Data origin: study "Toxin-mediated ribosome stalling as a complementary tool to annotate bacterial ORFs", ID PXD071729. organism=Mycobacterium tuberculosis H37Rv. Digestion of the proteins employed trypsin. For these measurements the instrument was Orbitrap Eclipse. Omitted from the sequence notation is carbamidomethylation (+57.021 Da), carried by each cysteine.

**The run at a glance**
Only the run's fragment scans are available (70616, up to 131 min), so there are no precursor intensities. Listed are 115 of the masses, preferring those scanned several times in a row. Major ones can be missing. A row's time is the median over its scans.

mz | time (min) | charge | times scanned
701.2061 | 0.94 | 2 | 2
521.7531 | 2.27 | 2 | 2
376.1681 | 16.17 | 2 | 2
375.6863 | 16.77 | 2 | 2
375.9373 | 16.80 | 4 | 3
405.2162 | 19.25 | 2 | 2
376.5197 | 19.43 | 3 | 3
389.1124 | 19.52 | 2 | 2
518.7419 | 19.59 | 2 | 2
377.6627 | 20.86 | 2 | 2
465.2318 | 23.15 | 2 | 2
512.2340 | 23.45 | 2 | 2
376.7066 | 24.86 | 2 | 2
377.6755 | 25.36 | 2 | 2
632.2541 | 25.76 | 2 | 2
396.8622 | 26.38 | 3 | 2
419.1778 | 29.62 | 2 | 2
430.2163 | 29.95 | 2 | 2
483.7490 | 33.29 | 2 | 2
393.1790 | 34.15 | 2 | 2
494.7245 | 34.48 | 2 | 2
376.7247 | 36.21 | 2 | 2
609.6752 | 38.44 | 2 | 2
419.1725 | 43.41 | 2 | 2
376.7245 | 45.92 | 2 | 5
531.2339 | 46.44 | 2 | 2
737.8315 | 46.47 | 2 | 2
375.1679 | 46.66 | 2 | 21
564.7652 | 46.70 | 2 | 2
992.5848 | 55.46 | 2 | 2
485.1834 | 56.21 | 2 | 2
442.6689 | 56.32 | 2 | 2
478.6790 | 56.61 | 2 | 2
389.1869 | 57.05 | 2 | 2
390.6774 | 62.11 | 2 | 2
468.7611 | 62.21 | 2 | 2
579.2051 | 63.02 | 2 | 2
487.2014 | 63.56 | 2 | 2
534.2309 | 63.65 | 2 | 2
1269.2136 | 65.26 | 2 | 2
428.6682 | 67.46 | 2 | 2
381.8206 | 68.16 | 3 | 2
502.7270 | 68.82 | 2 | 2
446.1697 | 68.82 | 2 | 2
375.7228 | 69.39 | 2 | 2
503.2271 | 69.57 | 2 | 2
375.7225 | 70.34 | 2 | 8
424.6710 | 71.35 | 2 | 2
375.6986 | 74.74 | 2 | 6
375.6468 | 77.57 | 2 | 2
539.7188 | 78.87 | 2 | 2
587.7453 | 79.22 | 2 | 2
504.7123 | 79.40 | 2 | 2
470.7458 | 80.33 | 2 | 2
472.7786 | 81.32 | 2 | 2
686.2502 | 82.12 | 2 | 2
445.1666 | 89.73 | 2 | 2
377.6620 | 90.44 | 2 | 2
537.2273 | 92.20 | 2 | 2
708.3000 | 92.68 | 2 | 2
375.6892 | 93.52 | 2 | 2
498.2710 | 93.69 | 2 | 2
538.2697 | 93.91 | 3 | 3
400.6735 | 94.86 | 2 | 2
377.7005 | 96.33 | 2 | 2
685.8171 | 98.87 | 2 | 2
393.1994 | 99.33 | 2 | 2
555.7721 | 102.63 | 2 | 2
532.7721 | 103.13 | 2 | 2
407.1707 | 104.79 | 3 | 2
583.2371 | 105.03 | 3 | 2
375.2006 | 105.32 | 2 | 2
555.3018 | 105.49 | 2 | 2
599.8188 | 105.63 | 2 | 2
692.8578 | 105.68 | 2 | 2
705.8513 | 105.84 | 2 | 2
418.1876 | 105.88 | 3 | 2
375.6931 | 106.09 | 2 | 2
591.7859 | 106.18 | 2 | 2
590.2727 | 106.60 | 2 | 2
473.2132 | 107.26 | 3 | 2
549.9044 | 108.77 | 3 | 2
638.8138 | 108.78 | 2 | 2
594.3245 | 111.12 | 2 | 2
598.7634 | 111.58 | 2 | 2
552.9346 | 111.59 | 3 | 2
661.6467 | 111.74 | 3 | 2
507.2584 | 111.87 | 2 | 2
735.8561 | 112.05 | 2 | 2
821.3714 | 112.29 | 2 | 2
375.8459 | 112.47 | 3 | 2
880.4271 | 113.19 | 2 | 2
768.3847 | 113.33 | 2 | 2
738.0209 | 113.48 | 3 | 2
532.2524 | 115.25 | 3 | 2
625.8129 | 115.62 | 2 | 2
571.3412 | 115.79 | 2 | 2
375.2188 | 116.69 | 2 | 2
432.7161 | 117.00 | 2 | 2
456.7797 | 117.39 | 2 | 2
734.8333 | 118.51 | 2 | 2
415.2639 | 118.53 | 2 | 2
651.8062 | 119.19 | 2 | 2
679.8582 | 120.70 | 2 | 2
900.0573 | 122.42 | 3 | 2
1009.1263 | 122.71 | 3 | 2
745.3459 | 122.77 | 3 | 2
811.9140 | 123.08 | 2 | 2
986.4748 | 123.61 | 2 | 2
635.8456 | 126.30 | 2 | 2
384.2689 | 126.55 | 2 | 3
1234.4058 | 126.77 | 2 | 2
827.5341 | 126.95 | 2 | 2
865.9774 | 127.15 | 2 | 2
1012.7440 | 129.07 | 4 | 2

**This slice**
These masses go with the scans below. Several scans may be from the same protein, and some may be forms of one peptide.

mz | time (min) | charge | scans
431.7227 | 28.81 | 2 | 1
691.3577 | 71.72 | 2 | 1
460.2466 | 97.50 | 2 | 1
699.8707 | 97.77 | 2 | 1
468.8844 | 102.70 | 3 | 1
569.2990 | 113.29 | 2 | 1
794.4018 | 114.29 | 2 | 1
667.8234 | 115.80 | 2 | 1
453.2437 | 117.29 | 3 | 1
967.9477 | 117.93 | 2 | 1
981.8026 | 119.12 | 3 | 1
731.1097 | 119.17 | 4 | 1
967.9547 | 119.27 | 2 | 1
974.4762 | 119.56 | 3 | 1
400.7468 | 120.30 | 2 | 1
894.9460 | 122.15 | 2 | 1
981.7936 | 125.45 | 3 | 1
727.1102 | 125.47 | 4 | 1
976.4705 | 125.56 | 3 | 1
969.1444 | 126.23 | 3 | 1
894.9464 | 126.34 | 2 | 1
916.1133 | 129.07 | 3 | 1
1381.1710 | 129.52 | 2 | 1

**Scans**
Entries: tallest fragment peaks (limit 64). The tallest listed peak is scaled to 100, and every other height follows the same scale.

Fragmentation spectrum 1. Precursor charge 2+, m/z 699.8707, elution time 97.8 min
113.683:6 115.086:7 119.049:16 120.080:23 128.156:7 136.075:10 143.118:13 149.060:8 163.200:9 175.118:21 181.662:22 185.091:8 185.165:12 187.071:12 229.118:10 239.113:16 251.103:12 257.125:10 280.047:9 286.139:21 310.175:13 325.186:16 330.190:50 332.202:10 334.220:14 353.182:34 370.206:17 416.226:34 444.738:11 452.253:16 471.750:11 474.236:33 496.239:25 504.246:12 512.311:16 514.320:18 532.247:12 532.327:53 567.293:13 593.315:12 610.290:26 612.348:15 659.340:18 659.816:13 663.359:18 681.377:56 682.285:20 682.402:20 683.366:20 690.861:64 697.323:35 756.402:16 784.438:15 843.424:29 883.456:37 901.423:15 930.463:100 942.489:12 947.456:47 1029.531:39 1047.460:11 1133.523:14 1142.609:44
Putative peptide: QQLVSSSGPVPSGR
P(correct): 99%
Peak labels:
| m/z | ion |
|---|---|
| 175.118 | y1 |
| 416.226 | y4 |
| 612.348 | y6 |
| 756.402 | y8 |
| 843.424 | y9 |
| 930.463 | y10 |
| 1029.531 | y11 |
| 1142.609 | y12 |
| 257.125 | b2 |
| 370.206 | b3 |
| 239.113 | b2-H2O |
| 353.182 | b3-NH3 |
| 452.253 | b4-NH3 |
| 690.861 | prec-H2O++ |

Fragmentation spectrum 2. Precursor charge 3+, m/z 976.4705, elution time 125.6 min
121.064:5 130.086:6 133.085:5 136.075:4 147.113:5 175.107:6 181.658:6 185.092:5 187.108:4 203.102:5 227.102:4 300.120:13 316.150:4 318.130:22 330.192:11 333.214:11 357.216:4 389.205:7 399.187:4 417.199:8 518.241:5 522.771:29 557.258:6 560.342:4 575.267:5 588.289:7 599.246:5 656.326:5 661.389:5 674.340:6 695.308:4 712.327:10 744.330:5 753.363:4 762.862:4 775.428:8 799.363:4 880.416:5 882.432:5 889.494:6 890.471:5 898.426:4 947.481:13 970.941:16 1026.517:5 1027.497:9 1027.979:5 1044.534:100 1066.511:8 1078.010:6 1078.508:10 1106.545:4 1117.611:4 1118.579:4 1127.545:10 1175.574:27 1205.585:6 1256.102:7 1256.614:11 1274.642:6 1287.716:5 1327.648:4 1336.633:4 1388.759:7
Putative peptide: TTDVTGVVTLPEGTEMVMPGDNTNISVK and a sodium ion in place of a proton (+21.982 Da), position not fixed by the fragments
P(correct): 90%
Peak labels:
| m/z | ion |
|---|---|
| 147.113 | y1 |
| 333.214 | y3 |
| 560.342 | y5 |
| 661.389 | y6 |
| 775.428 | y7 |
| 947.481 | y9 |
| 1044.534 | y10 |
| 522.771 | y10++ |
| 1175.574 | y11 |
| 588.289 | y11++ |
| 1274.642 | y12 |
| 970.941 | y18++ |
| 1078.010 | y20++ |
| 1127.545 | y21++ |
| 1205.585 | y23++ |
| 1256.102 | y24++ |
| 203.102 | b2 |
| 318.130 | b3 |
| 417.199 | b4 |
| 518.241 | b5 |
| 575.267 | b6 |
| 674.340 | b7 |
| 130.086 | y1-NH3 |
| 1026.517 | y10-H2O |
| 185.092 | b2-H2O |
| 300.120 | b3-H2O |
| 399.187 | b4-H2O |
| 557.258 | b6-H2O |
| 656.326 | b7-H2O |
| 175.107 | a2 |
| 389.205 | a4 |
| 187.108 | int(SV) |
| 316.150 | int(TDV) |
| 357.216 | int(VTGV) |
| 599.246 | int(PGDNTN) |
| 1078.508 | y20++ isotope |
| 1256.614 | y24++ isotope |

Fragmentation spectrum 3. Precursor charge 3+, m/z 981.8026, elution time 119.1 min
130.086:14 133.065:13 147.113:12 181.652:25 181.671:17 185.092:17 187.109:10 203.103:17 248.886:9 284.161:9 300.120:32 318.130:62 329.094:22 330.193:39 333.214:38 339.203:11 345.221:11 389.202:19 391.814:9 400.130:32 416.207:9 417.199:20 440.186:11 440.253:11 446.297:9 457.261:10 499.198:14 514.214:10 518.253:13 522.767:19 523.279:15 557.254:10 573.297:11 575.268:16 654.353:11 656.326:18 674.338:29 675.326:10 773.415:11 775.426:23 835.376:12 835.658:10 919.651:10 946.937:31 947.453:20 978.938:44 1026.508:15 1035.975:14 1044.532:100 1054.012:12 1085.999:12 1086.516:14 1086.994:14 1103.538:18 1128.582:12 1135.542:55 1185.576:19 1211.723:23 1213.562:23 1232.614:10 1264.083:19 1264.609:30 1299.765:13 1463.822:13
Putative peptide: TTDVTGVVTLPEGTEM[Oxidation]VMPGDNTNISVK and a sodium ion in place of a proton (+21.982 Da), position not fixed by the fragments
P(correct): 25%
Other contenders: TTDVTGVVTLPEGTEMVM[Oxidation]PGDNTNISVK with a sodium ion in place of a proton (+21.982 Da) (unlocalised) (15%); something else (60%)
Peak labels (best match):
| m/z | ion |
|---|---|
| 147.113 | y1 |
| 333.214 | y3 |
| 446.297 | y4 |
| 775.426 | y7 |
| 1044.532 | y10 |
| 522.767 | y10++ |
| 978.938 | y18++ |
| 1085.999 | y20++ |
| 1135.542 | y21++ |
| 1213.562 | y23++ |
| 203.103 | b2 |
| 318.130 | b3 |
| 417.199 | b4 |
| 518.253 | b5 |
| 575.268 | b6 |
| 674.338 | b7 |
| 773.415 | b8 |
| 130.086 | y1-NH3 |
| 1026.508 | y10-H2O |
| 946.937 | y18-CH4SO++ |
| 1103.538 | y21-CH4SO++ |
| 185.092 | b2-H2O |
| 300.120 | b3-H2O |
| 557.254 | b6-H2O |
| 656.326 | b7-H2O |
| 389.202 | a4 |
| 187.109 | int(SV) |

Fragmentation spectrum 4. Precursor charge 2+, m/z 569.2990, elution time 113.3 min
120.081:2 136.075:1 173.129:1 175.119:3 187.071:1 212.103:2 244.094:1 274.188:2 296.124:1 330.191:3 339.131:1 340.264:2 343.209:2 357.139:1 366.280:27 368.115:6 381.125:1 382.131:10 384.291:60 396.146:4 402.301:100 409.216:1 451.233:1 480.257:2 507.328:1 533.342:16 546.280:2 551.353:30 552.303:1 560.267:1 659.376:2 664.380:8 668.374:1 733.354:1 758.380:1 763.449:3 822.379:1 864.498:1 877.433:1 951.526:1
Putative peptide: ADSTVLAAAYR
P(correct): 90%
Peak labels:
| m/z | ion |
|---|---|
| 175.119 | y1 |
| 409.216 | y3 |
| 480.257 | y4 |
| 664.380 | y6 |
| 763.449 | y7 |
| 864.498 | y8 |
| 951.526 | y9 |
| 187.071 | b2 |
| 357.139 | b4-H2O |
| 136.075 | Y immonium |

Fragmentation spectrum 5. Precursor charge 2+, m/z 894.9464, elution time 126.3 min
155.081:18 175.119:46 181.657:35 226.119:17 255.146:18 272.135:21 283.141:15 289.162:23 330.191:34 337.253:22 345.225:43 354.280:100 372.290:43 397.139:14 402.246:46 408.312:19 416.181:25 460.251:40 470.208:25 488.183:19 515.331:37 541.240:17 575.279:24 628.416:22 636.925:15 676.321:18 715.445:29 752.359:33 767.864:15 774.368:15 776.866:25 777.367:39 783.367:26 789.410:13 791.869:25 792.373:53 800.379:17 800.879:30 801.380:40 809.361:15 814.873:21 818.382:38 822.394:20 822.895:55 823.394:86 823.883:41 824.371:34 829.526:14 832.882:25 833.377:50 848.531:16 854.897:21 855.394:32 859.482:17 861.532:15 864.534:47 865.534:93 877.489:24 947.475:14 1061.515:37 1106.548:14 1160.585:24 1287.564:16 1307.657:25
Putative peptide: GPGAAQFVNSALTN[Deamidated]DLGR
P(correct): 98%
Peak labels:
| m/z | ion |
|---|---|
| 175.119 | y1 |
| 345.225 | y3 |
| 460.251 | y4 |
| 575.279 | y5 |
| 676.321 | y6 |
| 789.410 | y7 |
| 947.475 | y9 |
| 1061.515 | y10 |
| 1160.585 | y11 |
| 1307.657 | y12 |
| 155.081 | b2 |
| 283.141 | b4 |
| 255.146 | a4 |

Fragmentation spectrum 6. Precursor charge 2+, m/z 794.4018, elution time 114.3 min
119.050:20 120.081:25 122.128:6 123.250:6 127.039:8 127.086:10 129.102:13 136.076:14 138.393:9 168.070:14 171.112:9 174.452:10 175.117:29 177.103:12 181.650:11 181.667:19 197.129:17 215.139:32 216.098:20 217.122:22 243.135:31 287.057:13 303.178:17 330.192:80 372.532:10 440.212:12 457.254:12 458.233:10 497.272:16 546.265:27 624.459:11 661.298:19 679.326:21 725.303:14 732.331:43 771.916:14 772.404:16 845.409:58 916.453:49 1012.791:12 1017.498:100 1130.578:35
Putative peptide: LESQLTALADNEQR
P(correct): 99%
Peak labels:
| m/z | ion |
|---|---|
| 175.117 | y1 |
| 303.178 | y2 |
| 546.265 | y4 |
| 661.298 | y5 |
| 732.331 | y6 |
| 845.409 | y7 |
| 916.453 | y8 |
| 1017.498 | y9 |
| 1130.578 | y10 |
| 243.135 | b2 |
| 440.212 | b4-H2O |
| 215.139 | a2 |
| 216.098 | int(SQ) |

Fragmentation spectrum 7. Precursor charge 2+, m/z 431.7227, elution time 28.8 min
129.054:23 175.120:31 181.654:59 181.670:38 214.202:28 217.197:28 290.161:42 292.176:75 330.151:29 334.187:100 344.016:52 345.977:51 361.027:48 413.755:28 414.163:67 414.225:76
Putative peptide: no peptide assigned

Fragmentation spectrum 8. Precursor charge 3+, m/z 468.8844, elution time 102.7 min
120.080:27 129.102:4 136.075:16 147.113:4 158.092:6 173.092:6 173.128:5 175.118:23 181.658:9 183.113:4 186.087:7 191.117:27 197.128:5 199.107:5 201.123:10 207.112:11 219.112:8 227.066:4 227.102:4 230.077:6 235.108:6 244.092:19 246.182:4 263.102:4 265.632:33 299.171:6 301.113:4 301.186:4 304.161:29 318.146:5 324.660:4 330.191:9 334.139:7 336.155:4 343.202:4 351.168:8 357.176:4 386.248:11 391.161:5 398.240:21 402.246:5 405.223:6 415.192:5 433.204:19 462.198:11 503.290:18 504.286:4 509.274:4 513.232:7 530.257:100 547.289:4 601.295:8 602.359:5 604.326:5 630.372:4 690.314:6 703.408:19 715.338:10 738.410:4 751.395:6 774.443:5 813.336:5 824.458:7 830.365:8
Putative peptide: AFDQIDNAPEER
P(correct): 99%
Peak labels:
| m/z | ion |
|---|---|
| 175.118 | y1 |
| 304.161 | y2 |
| 433.204 | y3 |
| 530.257 | y4 |
| 265.632 | y4++ |
| 601.295 | y5 |
| 715.338 | y6 |
| 830.365 | y7 |
| 219.112 | b2 |
| 334.139 | b3 |
| 462.198 | b4 |
| 690.314 | b6 |
| 158.092 | y1-NH3 |
| 415.192 | y3-H2O |
| 513.232 | y4-NH3 |
| 813.336 | y7-NH3 |
| 191.117 | a2 |
| 186.087 | int(NA) |
| 199.107 | int(PE-CO) |
| 227.102 | int(PE) |
| 230.077 | int(DN) |
| 235.108 | int(FD-CO) |
| 244.092 | int(DQ) |
| 263.102 | int(FD) |
| 301.113 | int(DNA) |
| 357.176 | int(DQI) |
| 391.161 | int(FDQ) |
| 120.080 | F immonium |

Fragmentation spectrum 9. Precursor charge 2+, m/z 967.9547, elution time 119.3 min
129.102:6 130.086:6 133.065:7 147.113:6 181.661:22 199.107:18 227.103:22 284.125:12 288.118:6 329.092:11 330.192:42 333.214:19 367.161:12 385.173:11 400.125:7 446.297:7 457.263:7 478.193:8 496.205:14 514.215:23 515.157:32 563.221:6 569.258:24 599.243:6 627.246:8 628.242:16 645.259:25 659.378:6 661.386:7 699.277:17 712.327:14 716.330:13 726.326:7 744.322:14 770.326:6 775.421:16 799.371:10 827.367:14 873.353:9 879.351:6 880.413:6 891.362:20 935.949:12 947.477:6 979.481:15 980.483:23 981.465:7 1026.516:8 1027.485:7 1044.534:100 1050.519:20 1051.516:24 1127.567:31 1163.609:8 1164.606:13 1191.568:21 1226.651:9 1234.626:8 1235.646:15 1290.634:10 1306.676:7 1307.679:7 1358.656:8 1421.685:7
Against scan 2, this peptide measures about 992.49 Da lighter. The peaks in common include that scan's y1, y3, y6, y7, y9 and y10.
Putative peptide: PEGTEMVM[Oxidation]PGDNTNISVK
P(correct): 90%
Peak labels:
| m/z | ion |
|---|---|
| 147.113 | y1 |
| 333.214 | y3 |
| 446.297 | y4 |
| 661.386 | y6 |
| 775.421 | y7 |
| 947.477 | y9 |
| 1044.534 | y10 |
| 1191.568 | y11 |
| 1290.634 | y12 |
| 1421.685 | y13 |
| 227.103 | b2 |
| 284.125 | b3 |
| 385.173 | b4 |
| 514.215 | b5 |
| 645.259 | b6 |
| 744.322 | b7 |
| 891.362 | b8 |
| 129.102 | y1-H2O |
| 130.086 | y1-NH3 |
| 1026.516 | y10-H2O |
| 1127.567 | y11-CH4SO |
| 367.161 | b4-H2O |
| 496.205 | b5-H2O |
| 627.246 | b6-H2O |
| 726.326 | b7-H2O |
| 827.367 | b8-CH4SO |
| 873.353 | b8-H2O |
| 199.107 | a2 |
| 716.330 | a7 |
| 935.949 | prec-CH4SO++ |
| 288.118 | int(EGT) |
| 599.243 | int(PGDNTN) |

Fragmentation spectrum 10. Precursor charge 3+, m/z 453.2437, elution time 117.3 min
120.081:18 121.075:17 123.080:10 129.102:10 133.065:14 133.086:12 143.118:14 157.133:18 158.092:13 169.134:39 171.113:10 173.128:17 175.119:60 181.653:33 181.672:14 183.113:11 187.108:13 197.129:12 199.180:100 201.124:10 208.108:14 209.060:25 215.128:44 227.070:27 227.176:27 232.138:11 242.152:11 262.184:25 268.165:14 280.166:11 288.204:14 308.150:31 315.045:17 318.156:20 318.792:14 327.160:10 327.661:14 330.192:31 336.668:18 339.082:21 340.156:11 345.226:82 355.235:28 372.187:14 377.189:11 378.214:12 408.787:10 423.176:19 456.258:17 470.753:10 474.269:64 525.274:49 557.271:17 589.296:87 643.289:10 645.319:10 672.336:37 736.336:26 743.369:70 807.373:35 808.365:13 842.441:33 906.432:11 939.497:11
Putative peptide: LIQPVAM[Oxidation]DEGLR
P(correct): 99%
Peak labels:
| m/z | ion |
|---|---|
| 175.119 | y1 |
| 288.204 | y2 |
| 345.226 | y3 |
| 474.269 | y4 |
| 589.296 | y5 |
| 736.336 | y6 |
| 807.373 | y7 |
| 906.432 | y8 |
| 227.176 | b2 |
| 355.235 | b3 |
| 158.092 | y1-NH3 |
| 456.258 | y4-H2O |
| 672.336 | y6-CH4SO |
| 743.369 | y7-CH4SO |
| 842.441 | y8-CH4SO |
| 939.497 | y9-CH4SO |
| 557.271 | y10-H2O++ |
| 199.180 | a2 |
| 268.165 | int(PVA) |

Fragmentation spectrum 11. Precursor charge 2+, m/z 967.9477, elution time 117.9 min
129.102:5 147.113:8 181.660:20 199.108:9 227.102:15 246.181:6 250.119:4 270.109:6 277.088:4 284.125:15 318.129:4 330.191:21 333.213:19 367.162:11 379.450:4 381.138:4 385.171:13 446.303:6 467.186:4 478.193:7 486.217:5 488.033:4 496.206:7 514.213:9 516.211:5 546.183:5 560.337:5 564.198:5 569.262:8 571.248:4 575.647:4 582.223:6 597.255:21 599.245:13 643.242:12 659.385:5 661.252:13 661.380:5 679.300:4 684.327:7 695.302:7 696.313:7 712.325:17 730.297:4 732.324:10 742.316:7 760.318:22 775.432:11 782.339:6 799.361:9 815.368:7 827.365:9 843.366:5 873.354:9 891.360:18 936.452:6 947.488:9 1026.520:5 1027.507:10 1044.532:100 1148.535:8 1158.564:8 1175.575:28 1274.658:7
The same precursor as scan 9. A modification may sit on another residue here, which would move the fragments between the two sites. The peaks in common include that scan's b8, y1, y3, y4, y6, y7, y9 and y10.
Putative peptide: PEGTEM[Oxidation]VMPGDNTNISVK
P(correct): 99%
Peak labels:
| m/z | ion |
|---|---|
| 147.113 | y1 |
| 246.181 | y2 |
| 333.213 | y3 |
| 446.303 | y4 |
| 560.337 | y5 |
| 661.380 | y6 |
| 775.432 | y7 |
| 947.488 | y9 |
| 1044.532 | y10 |
| 1175.575 | y11 |
| 227.102 | b2 |
| 284.125 | b3 |
| 385.171 | b4 |
| 514.213 | b5 |
| 661.252 | b6 |
| 760.318 | b7 |
| 891.360 | b8 |
| 129.102 | y1-H2O |
| 1026.520 | y10-H2O |
| 1027.507 | y10-NH3 |
| 367.162 | b4-H2O |
| 496.206 | b5-H2O |
| 597.255 | b6-CH4SO |
| 643.242 | b6-H2O |
| 742.316 | b7-H2O |
| 827.365 | b8-CH4SO |
| 873.354 | b8-H2O |
| 199.108 | a2 |
| 486.217 | a5 |
| 732.324 | a7 |
| 270.109 | int(PGD) |
| 599.245 | int(PGDNTN) |

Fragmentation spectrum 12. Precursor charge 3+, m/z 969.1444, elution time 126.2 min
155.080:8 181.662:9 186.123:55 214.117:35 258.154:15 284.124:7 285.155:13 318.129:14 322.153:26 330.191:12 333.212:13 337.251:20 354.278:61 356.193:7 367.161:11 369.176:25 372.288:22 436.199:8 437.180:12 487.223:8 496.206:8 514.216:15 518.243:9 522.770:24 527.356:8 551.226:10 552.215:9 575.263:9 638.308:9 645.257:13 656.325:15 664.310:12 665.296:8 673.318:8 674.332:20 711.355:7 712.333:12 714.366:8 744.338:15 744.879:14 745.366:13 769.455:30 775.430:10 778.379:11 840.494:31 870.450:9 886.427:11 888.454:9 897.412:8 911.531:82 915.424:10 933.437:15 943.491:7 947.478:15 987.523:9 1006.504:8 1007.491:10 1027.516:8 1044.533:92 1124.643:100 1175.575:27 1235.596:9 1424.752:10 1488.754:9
Compared with scan 2, the neutral mass is about 21.98 Da lighter. Shared peaks include that scan's b6, b7, y3, y7, y9, y10, y10++ and y11.
Putative peptide: TTDVTGVVTLPEGTEMVMPGDNTNISVK
P(correct): 90%
Peak labels:
| m/z | ion |
|---|---|
| 333.212 | y3 |
| 775.430 | y7 |
| 947.478 | y9 |
| 1044.533 | y10 |
| 522.770 | y10++ |
| 1175.575 | y11 |
| 318.129 | b3 |
| 518.243 | b5 |
| 575.263 | b6 |
| 674.332 | b7 |
| 987.523 | b10 |
| 1027.516 | y10-NH3 |
| 1007.491 | y19-H2O++ |
| 656.325 | b7-H2O |
| 284.124 | int(PEG) |
| 514.216 | int(PEGTE) |
| 645.257 | int(PEGTEM) |

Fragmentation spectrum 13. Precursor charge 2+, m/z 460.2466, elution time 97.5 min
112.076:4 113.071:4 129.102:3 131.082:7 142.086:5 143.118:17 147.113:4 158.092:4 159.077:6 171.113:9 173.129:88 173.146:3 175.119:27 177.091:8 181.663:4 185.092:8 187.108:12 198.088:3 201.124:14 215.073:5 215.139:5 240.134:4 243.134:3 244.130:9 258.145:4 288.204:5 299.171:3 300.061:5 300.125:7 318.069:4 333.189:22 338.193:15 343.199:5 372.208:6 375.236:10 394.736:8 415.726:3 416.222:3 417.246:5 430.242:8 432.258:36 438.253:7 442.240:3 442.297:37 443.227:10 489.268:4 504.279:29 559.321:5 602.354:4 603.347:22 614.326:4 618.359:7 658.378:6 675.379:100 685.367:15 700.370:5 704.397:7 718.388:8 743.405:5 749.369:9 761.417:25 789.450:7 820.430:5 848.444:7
Putative peptide: ASGTVESLR
P(correct): 99%
Peak labels:
| m/z | ion |
|---|---|
| 175.119 | y1 |
| 288.204 | y2 |
| 375.236 | y3 |
| 504.279 | y4 |
| 603.347 | y5 |
| 704.397 | y6 |
| 761.417 | y7 |
| 848.444 | y8 |
| 159.077 | b2 |
| 158.092 | y1-NH3 |
| 244.130 | y4-NH3++ |
| 743.405 | y7-H2O |
| 372.208 | y7-H2O++ |
| 415.726 | y8-H2O++ |
| 198.088 | b3-H2O |
| 131.082 | a2 |
| 240.134 | int(GTV-H2O) |
| 258.145 | int(GTV) |

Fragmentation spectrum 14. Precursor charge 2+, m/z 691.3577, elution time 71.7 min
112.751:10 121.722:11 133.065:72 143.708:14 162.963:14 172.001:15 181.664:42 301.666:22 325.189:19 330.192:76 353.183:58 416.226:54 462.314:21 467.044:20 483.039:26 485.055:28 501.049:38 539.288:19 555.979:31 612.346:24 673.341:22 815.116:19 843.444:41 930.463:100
Compared with scan 1, the neutral mass is about 17.03 Da lighter. Recurring here: that scan's y4, y6 and y10. Shifted by that mass: that scan's b3 to 353.183.
Putative peptide: [Gln->pyro-Glu]-QQLVSSSGPVPSGR
P(correct): 90%
Peak labels:
| m/z | ion |
|---|---|
| 416.226 | y4 |
| 612.346 | y6 |
| 843.444 | y9 |
| 930.463 | y10 |
| 353.183 | b3 |
| 539.288 | b5 |
| 325.189 | a3 |

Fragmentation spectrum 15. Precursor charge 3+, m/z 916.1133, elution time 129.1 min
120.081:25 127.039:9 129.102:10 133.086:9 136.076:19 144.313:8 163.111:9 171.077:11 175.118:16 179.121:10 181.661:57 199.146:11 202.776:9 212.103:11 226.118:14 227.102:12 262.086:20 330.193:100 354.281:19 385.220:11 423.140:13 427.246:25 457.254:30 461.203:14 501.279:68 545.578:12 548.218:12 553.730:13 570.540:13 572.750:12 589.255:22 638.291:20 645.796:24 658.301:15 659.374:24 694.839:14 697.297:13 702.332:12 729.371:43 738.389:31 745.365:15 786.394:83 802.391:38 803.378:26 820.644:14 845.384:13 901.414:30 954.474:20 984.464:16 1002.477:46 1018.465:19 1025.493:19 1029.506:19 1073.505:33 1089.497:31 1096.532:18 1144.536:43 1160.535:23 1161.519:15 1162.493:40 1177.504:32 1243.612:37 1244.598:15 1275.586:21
Putative peptide: N[Deamidated]MITGAAQM[Oxidation]DGAILVVAATDGPMPQTR
P(correct): 85%
Other contenders: something else (15%)
Peak labels:
| m/z | ion |
|---|---|
| 175.118 | y1 |
| 501.279 | y4 |
| 729.371 | y6 |
| 786.394 | y7 |
| 901.414 | y8 |
| 1002.477 | y9 |
| 1073.505 | y10 |
| 1144.536 | y11 |
| 1243.612 | y12 |
| 461.203 | b4 |
| 589.255 | b6 |
| 984.464 | y9-H2O |

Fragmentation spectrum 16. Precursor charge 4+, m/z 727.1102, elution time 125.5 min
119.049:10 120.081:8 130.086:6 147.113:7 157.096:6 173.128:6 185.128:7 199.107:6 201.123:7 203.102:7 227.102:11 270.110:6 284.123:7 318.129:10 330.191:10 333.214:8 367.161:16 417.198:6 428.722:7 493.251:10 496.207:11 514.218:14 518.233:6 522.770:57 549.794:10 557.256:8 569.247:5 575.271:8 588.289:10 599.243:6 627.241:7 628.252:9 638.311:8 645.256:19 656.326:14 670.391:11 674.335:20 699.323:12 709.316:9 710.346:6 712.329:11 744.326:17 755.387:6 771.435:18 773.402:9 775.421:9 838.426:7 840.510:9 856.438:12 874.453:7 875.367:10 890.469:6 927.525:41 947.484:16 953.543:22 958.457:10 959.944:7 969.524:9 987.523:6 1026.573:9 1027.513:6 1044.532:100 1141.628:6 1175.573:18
Same neutral mass as scan 12, in a different charge state. The peaks in common include scan 12's b7, b10, y3, y7, y9, y10, y10++ and y11.
Putative peptide: TTDVTGVVTLPEGTEMVMPGDNTNISVK
P(correct): 99%
Peak labels:
| m/z | ion |
|---|---|
| 147.113 | y1 |
| 333.214 | y3 |
| 775.421 | y7 |
| 890.469 | y8 |
| 947.484 | y9 |
| 1044.532 | y10 |
| 522.770 | y10++ |
| 1175.573 | y11 |
| 588.289 | y11++ |
| 959.944 | y18++ |
| 203.102 | b2 |
| 318.129 | b3 |
| 417.198 | b4 |
| 575.271 | b6 |
| 674.335 | b7 |
| 773.402 | b8 |
| 874.453 | b9 |
| 987.523 | b10 |
| 130.086 | y1-NH3 |
| 1027.513 | y10-NH3 |
| 557.256 | b6-H2O |
| 656.326 | b7-H2O |
| 755.387 | b8-H2O |
| 856.438 | b9-H2O |
| 969.524 | b10-H2O |
| 157.096 | int(GV) |
| 173.128 | int(VT-CO) |
| 199.107 | int(PE-CO) |
| 201.123 | int(VT) |
| 227.102 | int(PE) |
| 270.110 | int(PGD) |
| 284.123 | int(PEG) |
| 514.218 | int(PEGTE) |
| 599.243 | int(PGDNTN) |
| 645.256 | int(PEGTEM) |

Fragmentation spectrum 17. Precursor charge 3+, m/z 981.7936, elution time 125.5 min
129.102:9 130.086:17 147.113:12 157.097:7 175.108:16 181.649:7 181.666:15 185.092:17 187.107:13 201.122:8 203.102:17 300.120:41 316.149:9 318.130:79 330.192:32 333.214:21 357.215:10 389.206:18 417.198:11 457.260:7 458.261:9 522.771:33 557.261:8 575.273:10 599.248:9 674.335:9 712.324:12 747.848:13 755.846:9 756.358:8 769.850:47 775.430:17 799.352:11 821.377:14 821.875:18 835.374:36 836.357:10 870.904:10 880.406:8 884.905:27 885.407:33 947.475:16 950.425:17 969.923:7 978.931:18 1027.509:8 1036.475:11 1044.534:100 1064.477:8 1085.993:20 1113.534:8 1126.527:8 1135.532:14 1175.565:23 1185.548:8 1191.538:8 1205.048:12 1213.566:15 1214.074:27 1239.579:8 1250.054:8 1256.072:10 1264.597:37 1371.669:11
Compared with scan 16, this peptide measures about 37.95 Da heavier. Recurring here: that scan's b7, y1, y3, y7, y9, y10, y10++ and y11. Moved by the same mass, divided by the ion's charge: that scan's y18++ to 978.931.
Putative peptide: TTDVTGVVTLPEGTEMVMPGDNTNISVK with a calcium ion in place of two protons (+37.947 Da); the site is not settled
P(correct): 90%
Peak labels:
| m/z | ion |
|---|---|
| 147.113 | y1 |
| 333.214 | y3 |
| 775.430 | y7 |
| 947.475 | y9 |
| 1044.534 | y10 |
| 522.771 | y10++ |
| 1175.565 | y11 |
| 978.931 | y18++ |
| 1085.993 | y20++ |
| 1135.532 | y21++ |
| 1213.566 | y23++ |
| 203.102 | b2 |
| 318.130 | b3 |
| 417.198 | b4 |
| 575.273 | b6 |
| 674.335 | b7 |
| 129.102 | y1-H2O |
| 130.086 | y1-NH3 |
| 1027.509 | y10-NH3 |
| 969.923 | y18-H2O++ |
| 1126.527 | y21-H2O++ |
| 1205.048 | y23-NH3++ |
| 185.092 | b2-H2O |
| 300.120 | b3-H2O |
| 557.261 | b6-H2O |
| 175.108 | a2 |
| 389.206 | a4 |
| 157.097 | int(GV) |
| 187.107 | int(SV) |
| 201.122 | int(VT) |
| 316.149 | int(TDV) |
| 357.215 | int(VTGV) |
| 1214.074 | y23++ isotope |

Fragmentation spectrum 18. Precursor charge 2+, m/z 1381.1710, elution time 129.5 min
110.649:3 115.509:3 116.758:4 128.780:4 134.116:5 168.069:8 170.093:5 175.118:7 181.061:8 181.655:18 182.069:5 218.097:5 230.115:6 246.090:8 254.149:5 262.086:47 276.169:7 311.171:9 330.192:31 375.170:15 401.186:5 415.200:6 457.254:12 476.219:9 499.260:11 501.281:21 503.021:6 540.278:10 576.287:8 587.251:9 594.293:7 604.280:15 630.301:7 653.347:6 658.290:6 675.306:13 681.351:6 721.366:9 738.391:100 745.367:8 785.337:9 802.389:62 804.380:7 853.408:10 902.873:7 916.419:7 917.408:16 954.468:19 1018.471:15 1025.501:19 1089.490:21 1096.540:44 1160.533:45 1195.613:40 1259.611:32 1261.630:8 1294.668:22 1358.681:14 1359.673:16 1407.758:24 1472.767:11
Relative to scan 15, this peptide measures about 15.01 Da heavier. Recurring here: that scan's y1 and y4. Moved by the same mass: scan 15's b4 to 476.219.
Putative peptide: NM[Oxidation]ITGAAQMDGAILVVAATDGPM[Oxidation]PQTR
P(correct): 99%
Peak labels:
| m/z | ion |
|---|---|
| 175.118 | y1 |
| 276.169 | y2 |
| 501.281 | y4 |
| 745.367 | y6 |
| 802.389 | y7 |
| 917.408 | y8 |
| 1018.471 | y9 |
| 1089.490 | y10 |
| 1160.533 | y11 |
| 1259.611 | y12 |
| 1358.681 | y13 |
| 262.086 | b2 |
| 375.170 | b3 |
| 476.219 | b4 |
| 604.280 | b6 |
| 675.306 | b7 |
| 630.301 | y5-H2O |
| 738.391 | y7-CH4SO |
| 954.468 | y9-CH4SO |
| 1025.501 | y10-CH4SO |
| 1096.540 | y11-CH4SO |
| 1195.613 | y12-CH4SO |
| 1407.758 | y14-CH4SO |
| 311.171 | b3-CH4SO |
| 540.278 | b6-CH4SO |
| 587.251 | b6-NH3 |
| 658.290 | b7-NH3 |
| 916.419 | b9-H2O |
| 230.115 | int(QT) |
| 1359.673 | y13 isotope |

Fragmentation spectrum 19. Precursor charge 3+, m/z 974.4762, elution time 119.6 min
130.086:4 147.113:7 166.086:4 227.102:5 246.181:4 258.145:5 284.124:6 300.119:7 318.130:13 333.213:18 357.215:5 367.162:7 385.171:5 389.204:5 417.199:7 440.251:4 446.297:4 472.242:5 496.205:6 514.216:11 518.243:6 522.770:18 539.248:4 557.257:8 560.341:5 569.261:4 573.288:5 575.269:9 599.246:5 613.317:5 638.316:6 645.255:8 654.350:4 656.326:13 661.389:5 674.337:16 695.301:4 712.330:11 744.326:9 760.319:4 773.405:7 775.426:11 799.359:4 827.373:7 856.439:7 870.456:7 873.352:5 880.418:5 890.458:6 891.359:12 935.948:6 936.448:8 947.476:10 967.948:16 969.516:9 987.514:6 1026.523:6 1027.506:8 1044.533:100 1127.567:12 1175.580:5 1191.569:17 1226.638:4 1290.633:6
Compared with scan 16, this peptide measures about 16.00 Da heavier. The peaks in common include scan 16's b8, y1, y3, y7, y8, y9, y10 and y10++. Shifted by that mass, divided by the ion's charge: scan 16's y11 to 1191.569, y18++ to 967.948.
Putative peptide: TTDVTGVVTLPEGTEMVM[Oxidation]PGDNTNISVK
P(correct): 95%
Peak labels:
| m/z | ion |
|---|---|
| 147.113 | y1 |
| 246.181 | y2 |
| 333.213 | y3 |
| 446.297 | y4 |
| 560.341 | y5 |
| 661.389 | y6 |
| 775.426 | y7 |
| 890.458 | y8 |
| 947.476 | y9 |
| 1044.533 | y10 |
| 522.770 | y10++ |
| 1191.569 | y11 |
| 1290.633 | y12 |
| 967.948 | y18++ |
| 318.130 | b3 |
| 417.199 | b4 |
| 518.243 | b5 |
| 575.269 | b6 |
| 674.337 | b7 |
| 773.405 | b8 |
| 130.086 | y1-NH3 |
| 1026.523 | y10-H2O |
| 1027.506 | y10-NH3 |
| 1127.567 | y11-CH4SO |
| 1226.638 | y12-CH4SO |
| 935.948 | y18-CH4SO++ |
| 300.119 | b3-H2O |
| 557.257 | b6-H2O |
| 656.326 | b7-H2O |
| 856.439 | b9-H2O |
| 389.204 | a4 |
| 227.102 | int(PE) |
| 258.145 | int(VTG) |
| 284.124 | int(PEG) |
| 357.215 | int(VTGV) |
| 385.171 | int(PEGT) |
| 514.216 | int(PEGTE) |
| 599.246 | int(PGDNTN) |
| 645.255 | int(PEGTEM) |
| 936.448 | y18-CH4SO++ isotope |

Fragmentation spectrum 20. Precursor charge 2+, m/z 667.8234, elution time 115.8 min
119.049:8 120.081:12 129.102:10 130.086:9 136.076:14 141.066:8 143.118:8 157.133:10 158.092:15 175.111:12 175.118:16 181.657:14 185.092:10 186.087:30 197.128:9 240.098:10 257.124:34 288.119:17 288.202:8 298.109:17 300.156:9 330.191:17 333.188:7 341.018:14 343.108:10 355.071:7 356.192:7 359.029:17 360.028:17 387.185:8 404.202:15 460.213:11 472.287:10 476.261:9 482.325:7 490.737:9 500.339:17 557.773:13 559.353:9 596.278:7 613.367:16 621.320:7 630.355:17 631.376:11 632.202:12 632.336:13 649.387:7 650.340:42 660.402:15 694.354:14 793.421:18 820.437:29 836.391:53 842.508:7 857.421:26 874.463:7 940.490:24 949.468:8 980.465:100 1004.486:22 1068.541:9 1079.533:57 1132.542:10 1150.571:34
Putative peptide: TTQFYTM[Oxidation]LGTR
P(correct): 99%
Peak labels:
| m/z | ion |
|---|---|
| 175.118 | y1 |
| 333.188 | y3 |
| 694.354 | y6 |
| 857.421 | y7 |
| 1004.486 | y8 |
| 1132.542 | y9 |
| 158.092 | y1-NH3 |
| 630.355 | y6-CH4SO |
| 793.421 | y7-CH4SO |
| 940.490 | y8-CH4SO |
| 1068.541 | y9-CH4SO |
| 557.773 | y9-H2O++ |
| 185.092 | b2-H2O |
| 120.081 | F immonium |
| 136.076 | Y immonium |
Likely co-fragmented peptide: NAAVCCTTGILR/2 at m/z 668.33, with b2 186.087, b3 257.124, y2 288.202, b4 356.192, y5 559.353, y6 660.402, y7 820.437, y8 980.465, y9 1079.533, y10 1150.571

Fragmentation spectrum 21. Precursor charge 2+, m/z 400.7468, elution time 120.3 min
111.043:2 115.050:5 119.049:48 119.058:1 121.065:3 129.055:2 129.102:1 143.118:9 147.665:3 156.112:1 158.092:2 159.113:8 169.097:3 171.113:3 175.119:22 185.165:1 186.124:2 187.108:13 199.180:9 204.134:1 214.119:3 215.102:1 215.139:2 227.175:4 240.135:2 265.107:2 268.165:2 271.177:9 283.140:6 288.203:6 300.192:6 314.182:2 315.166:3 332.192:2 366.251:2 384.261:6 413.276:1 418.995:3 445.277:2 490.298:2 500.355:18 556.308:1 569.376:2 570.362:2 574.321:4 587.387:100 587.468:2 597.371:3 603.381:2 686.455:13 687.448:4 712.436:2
Putative peptide: LLEIQGK
P(correct): 90%
Peak labels:
| m/z | ion |
|---|---|
| 204.134 | y2 |
| 332.192 | y3 |
| 445.277 | y4 |
| 574.321 | y5 |
| 227.175 | b2 |
| 129.102 | y1-H2O |
| 186.124 | y2-H2O |
| 187.108 | y2-NH3 |
| 314.182 | y3-H2O |
| 315.166 | y3-NH3 |
| 556.308 | y5-H2O |
| 199.180 | a2 |

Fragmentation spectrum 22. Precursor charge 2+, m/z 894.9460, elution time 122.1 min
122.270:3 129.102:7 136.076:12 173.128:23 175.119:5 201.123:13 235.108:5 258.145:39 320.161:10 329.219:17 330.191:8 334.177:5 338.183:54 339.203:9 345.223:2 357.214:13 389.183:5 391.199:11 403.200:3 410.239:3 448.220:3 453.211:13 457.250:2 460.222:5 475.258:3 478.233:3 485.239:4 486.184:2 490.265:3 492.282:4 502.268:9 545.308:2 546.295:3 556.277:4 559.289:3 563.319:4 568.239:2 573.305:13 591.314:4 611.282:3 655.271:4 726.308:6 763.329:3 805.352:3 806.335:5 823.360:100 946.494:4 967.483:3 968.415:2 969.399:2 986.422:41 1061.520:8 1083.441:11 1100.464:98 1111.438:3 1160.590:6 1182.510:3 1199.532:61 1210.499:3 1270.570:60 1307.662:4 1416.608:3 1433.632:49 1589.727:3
Putative peptide: GPGAAQFVN[Deamidated]SALTNDLGR
P(correct): 40%
Other contenders: PWDRPWSRAASMATR as its M+1 isotope (10%); something else (50%)
Peak labels (best match):
| m/z | ion |
|---|---|
| 175.119 | y1 |
| 345.223 | y3 |
| 946.494 | y9 |
| 1061.520 | y10 |
| 1160.590 | y11 |
| 1307.662 | y12 |

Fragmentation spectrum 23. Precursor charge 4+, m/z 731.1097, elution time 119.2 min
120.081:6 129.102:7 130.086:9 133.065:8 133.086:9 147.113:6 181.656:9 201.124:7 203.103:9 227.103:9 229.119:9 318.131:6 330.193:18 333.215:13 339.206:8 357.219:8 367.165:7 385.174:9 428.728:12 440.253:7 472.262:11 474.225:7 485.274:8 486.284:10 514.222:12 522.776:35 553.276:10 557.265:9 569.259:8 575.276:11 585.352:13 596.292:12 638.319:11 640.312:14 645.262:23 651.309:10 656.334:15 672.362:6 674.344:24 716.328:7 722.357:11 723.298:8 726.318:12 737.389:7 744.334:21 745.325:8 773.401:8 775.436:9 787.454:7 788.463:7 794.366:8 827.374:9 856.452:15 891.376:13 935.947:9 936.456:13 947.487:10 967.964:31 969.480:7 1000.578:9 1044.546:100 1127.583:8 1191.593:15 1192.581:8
The same neutral mass as scan 19, at another charge and at about the same time. Shared peaks include that scan's y1, y3, y7, y9, y10, y10++, y11 and y18++.
Putative peptide: TTDVTGVVTLPEGTEMVM[Oxidation]PGDNTNISVK
P(correct): 85%
Other contenders: something else (15%)
Peak labels:
| m/z | ion |
|---|---|
| 147.113 | y1 |
| 333.215 | y3 |
| 775.436 | y7 |
| 947.487 | y9 |
| 1044.546 | y10 |
| 522.776 | y10++ |
| 1191.593 | y11 |
| 596.292 | y11++ |
| 967.964 | y18++ |
| 203.103 | b2 |
| 318.131 | b3 |
| 575.276 | b6 |
| 674.344 | b7 |
| 773.401 | b8 |
| 129.102 | y1-H2O |
| 130.086 | y1-NH3 |
| 1127.583 | y11-CH4SO |
| 935.947 | y18-CH4SO++ |
| 557.265 | b6-H2O |
| 656.334 | b7-H2O |
| 856.452 | b9-H2O |
| 201.124 | int(VT) |
| 227.103 | int(PE) |
| 385.174 | int(PEGT) |
| 514.222 | int(PEGTE) |
| 645.262 | int(PEGTEM) |
| 936.456 | y18-CH4SO++ isotope |

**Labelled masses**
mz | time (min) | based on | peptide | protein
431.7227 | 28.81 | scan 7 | not assigned | -
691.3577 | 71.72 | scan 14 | [Gln->pyro-Glu]-QQLVSSSGPVPSGR | atsA
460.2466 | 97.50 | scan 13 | ASGTVESLR | pepQ
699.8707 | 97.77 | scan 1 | QQLVSSSGPVPSGR | atsA
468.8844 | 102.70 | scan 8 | AFDQIDNAPEER | tuf
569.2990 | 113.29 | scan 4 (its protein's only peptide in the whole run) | ADSTVLAAAYR | Conserved protein (O06578) (rests on one peptide)
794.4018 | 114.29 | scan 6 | LESQLTALADNEQR | Probable conserved transmembrane protein (O33206)
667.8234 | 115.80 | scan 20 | TTQFYTM[Oxidation]LGTR | atsA
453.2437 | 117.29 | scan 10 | LIQPVAM[Oxidation]DEGLR | tuf
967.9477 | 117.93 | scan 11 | PEGTEM[Oxidation]VMPGDNTNISVK | tuf
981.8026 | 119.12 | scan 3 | TTDVTGVVTLPEGTEM[Oxidation]VMPGDNTNISVK + a sodium ion in place of a proton (+21.982 Da) (site open) (only a guess) | tuf, if the peptide is right
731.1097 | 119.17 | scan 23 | TTDVTGVVTLPEGTEMVM[Oxidation]PGDNTNISVK | tuf
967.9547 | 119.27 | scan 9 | PEGTEMVM[Oxidation]PGDNTNISVK | tuf
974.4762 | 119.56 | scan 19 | TTDVTGVVTLPEGTEMVM[Oxidation]PGDNTNISVK | tuf
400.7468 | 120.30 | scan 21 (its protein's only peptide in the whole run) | LLEIQGK | Rv0476 (rests on one peptide)
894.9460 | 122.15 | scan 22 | GPGAAQFVN[Deamidated]SALTNDLGR (only a guess) | gcvT, if the peptide is right
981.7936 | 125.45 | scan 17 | TTDVTGVVTLPEGTEMVMPGDNTNISVK + a calcium ion in place of two protons (+37.947 Da) (site open) | tuf
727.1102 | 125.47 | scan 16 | TTDVTGVVTLPEGTEMVMPGDNTNISVK | tuf
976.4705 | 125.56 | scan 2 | TTDVTGVVTLPEGTEMVMPGDNTNISVK, carrying a sodium ion in place of a proton (+21.982 Da) at an undetermined site | tuf
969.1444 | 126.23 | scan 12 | TTDVTGVVTLPEGTEMVMPGDNTNISVK | tuf
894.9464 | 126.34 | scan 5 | GPGAAQFVNSALTN[Deamidated]DLGR | gcvT
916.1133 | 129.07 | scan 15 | N[Deamidated]MITGAAQM[Oxidation]DGAILVVAATDGPMPQTR | tuf
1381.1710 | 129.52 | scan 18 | NM[Oxidation]ITGAAQMDGAILVVAATDGPM[Oxidation]PQTR | tuf

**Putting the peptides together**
- Scans 1, 14 and 20: 2 peptides of Possible arylsulfatase AtsA (Aryl-sulfate sulphohydrolase) (Arylsulphatase) (atsA, P95059). These scans cover residues 499-509 and 671-684 of its 787 residues.
- Scans 2, 8, 9, 10, 11, 12, 15, 16, 17, 18, 19 and 23: 5 peptides of Elongation factor Tu (tuf, P9WNN1). These scans cover residues 48-59, 93-119 and 337-376 of its 396 residues. Scan 3 may belong here too.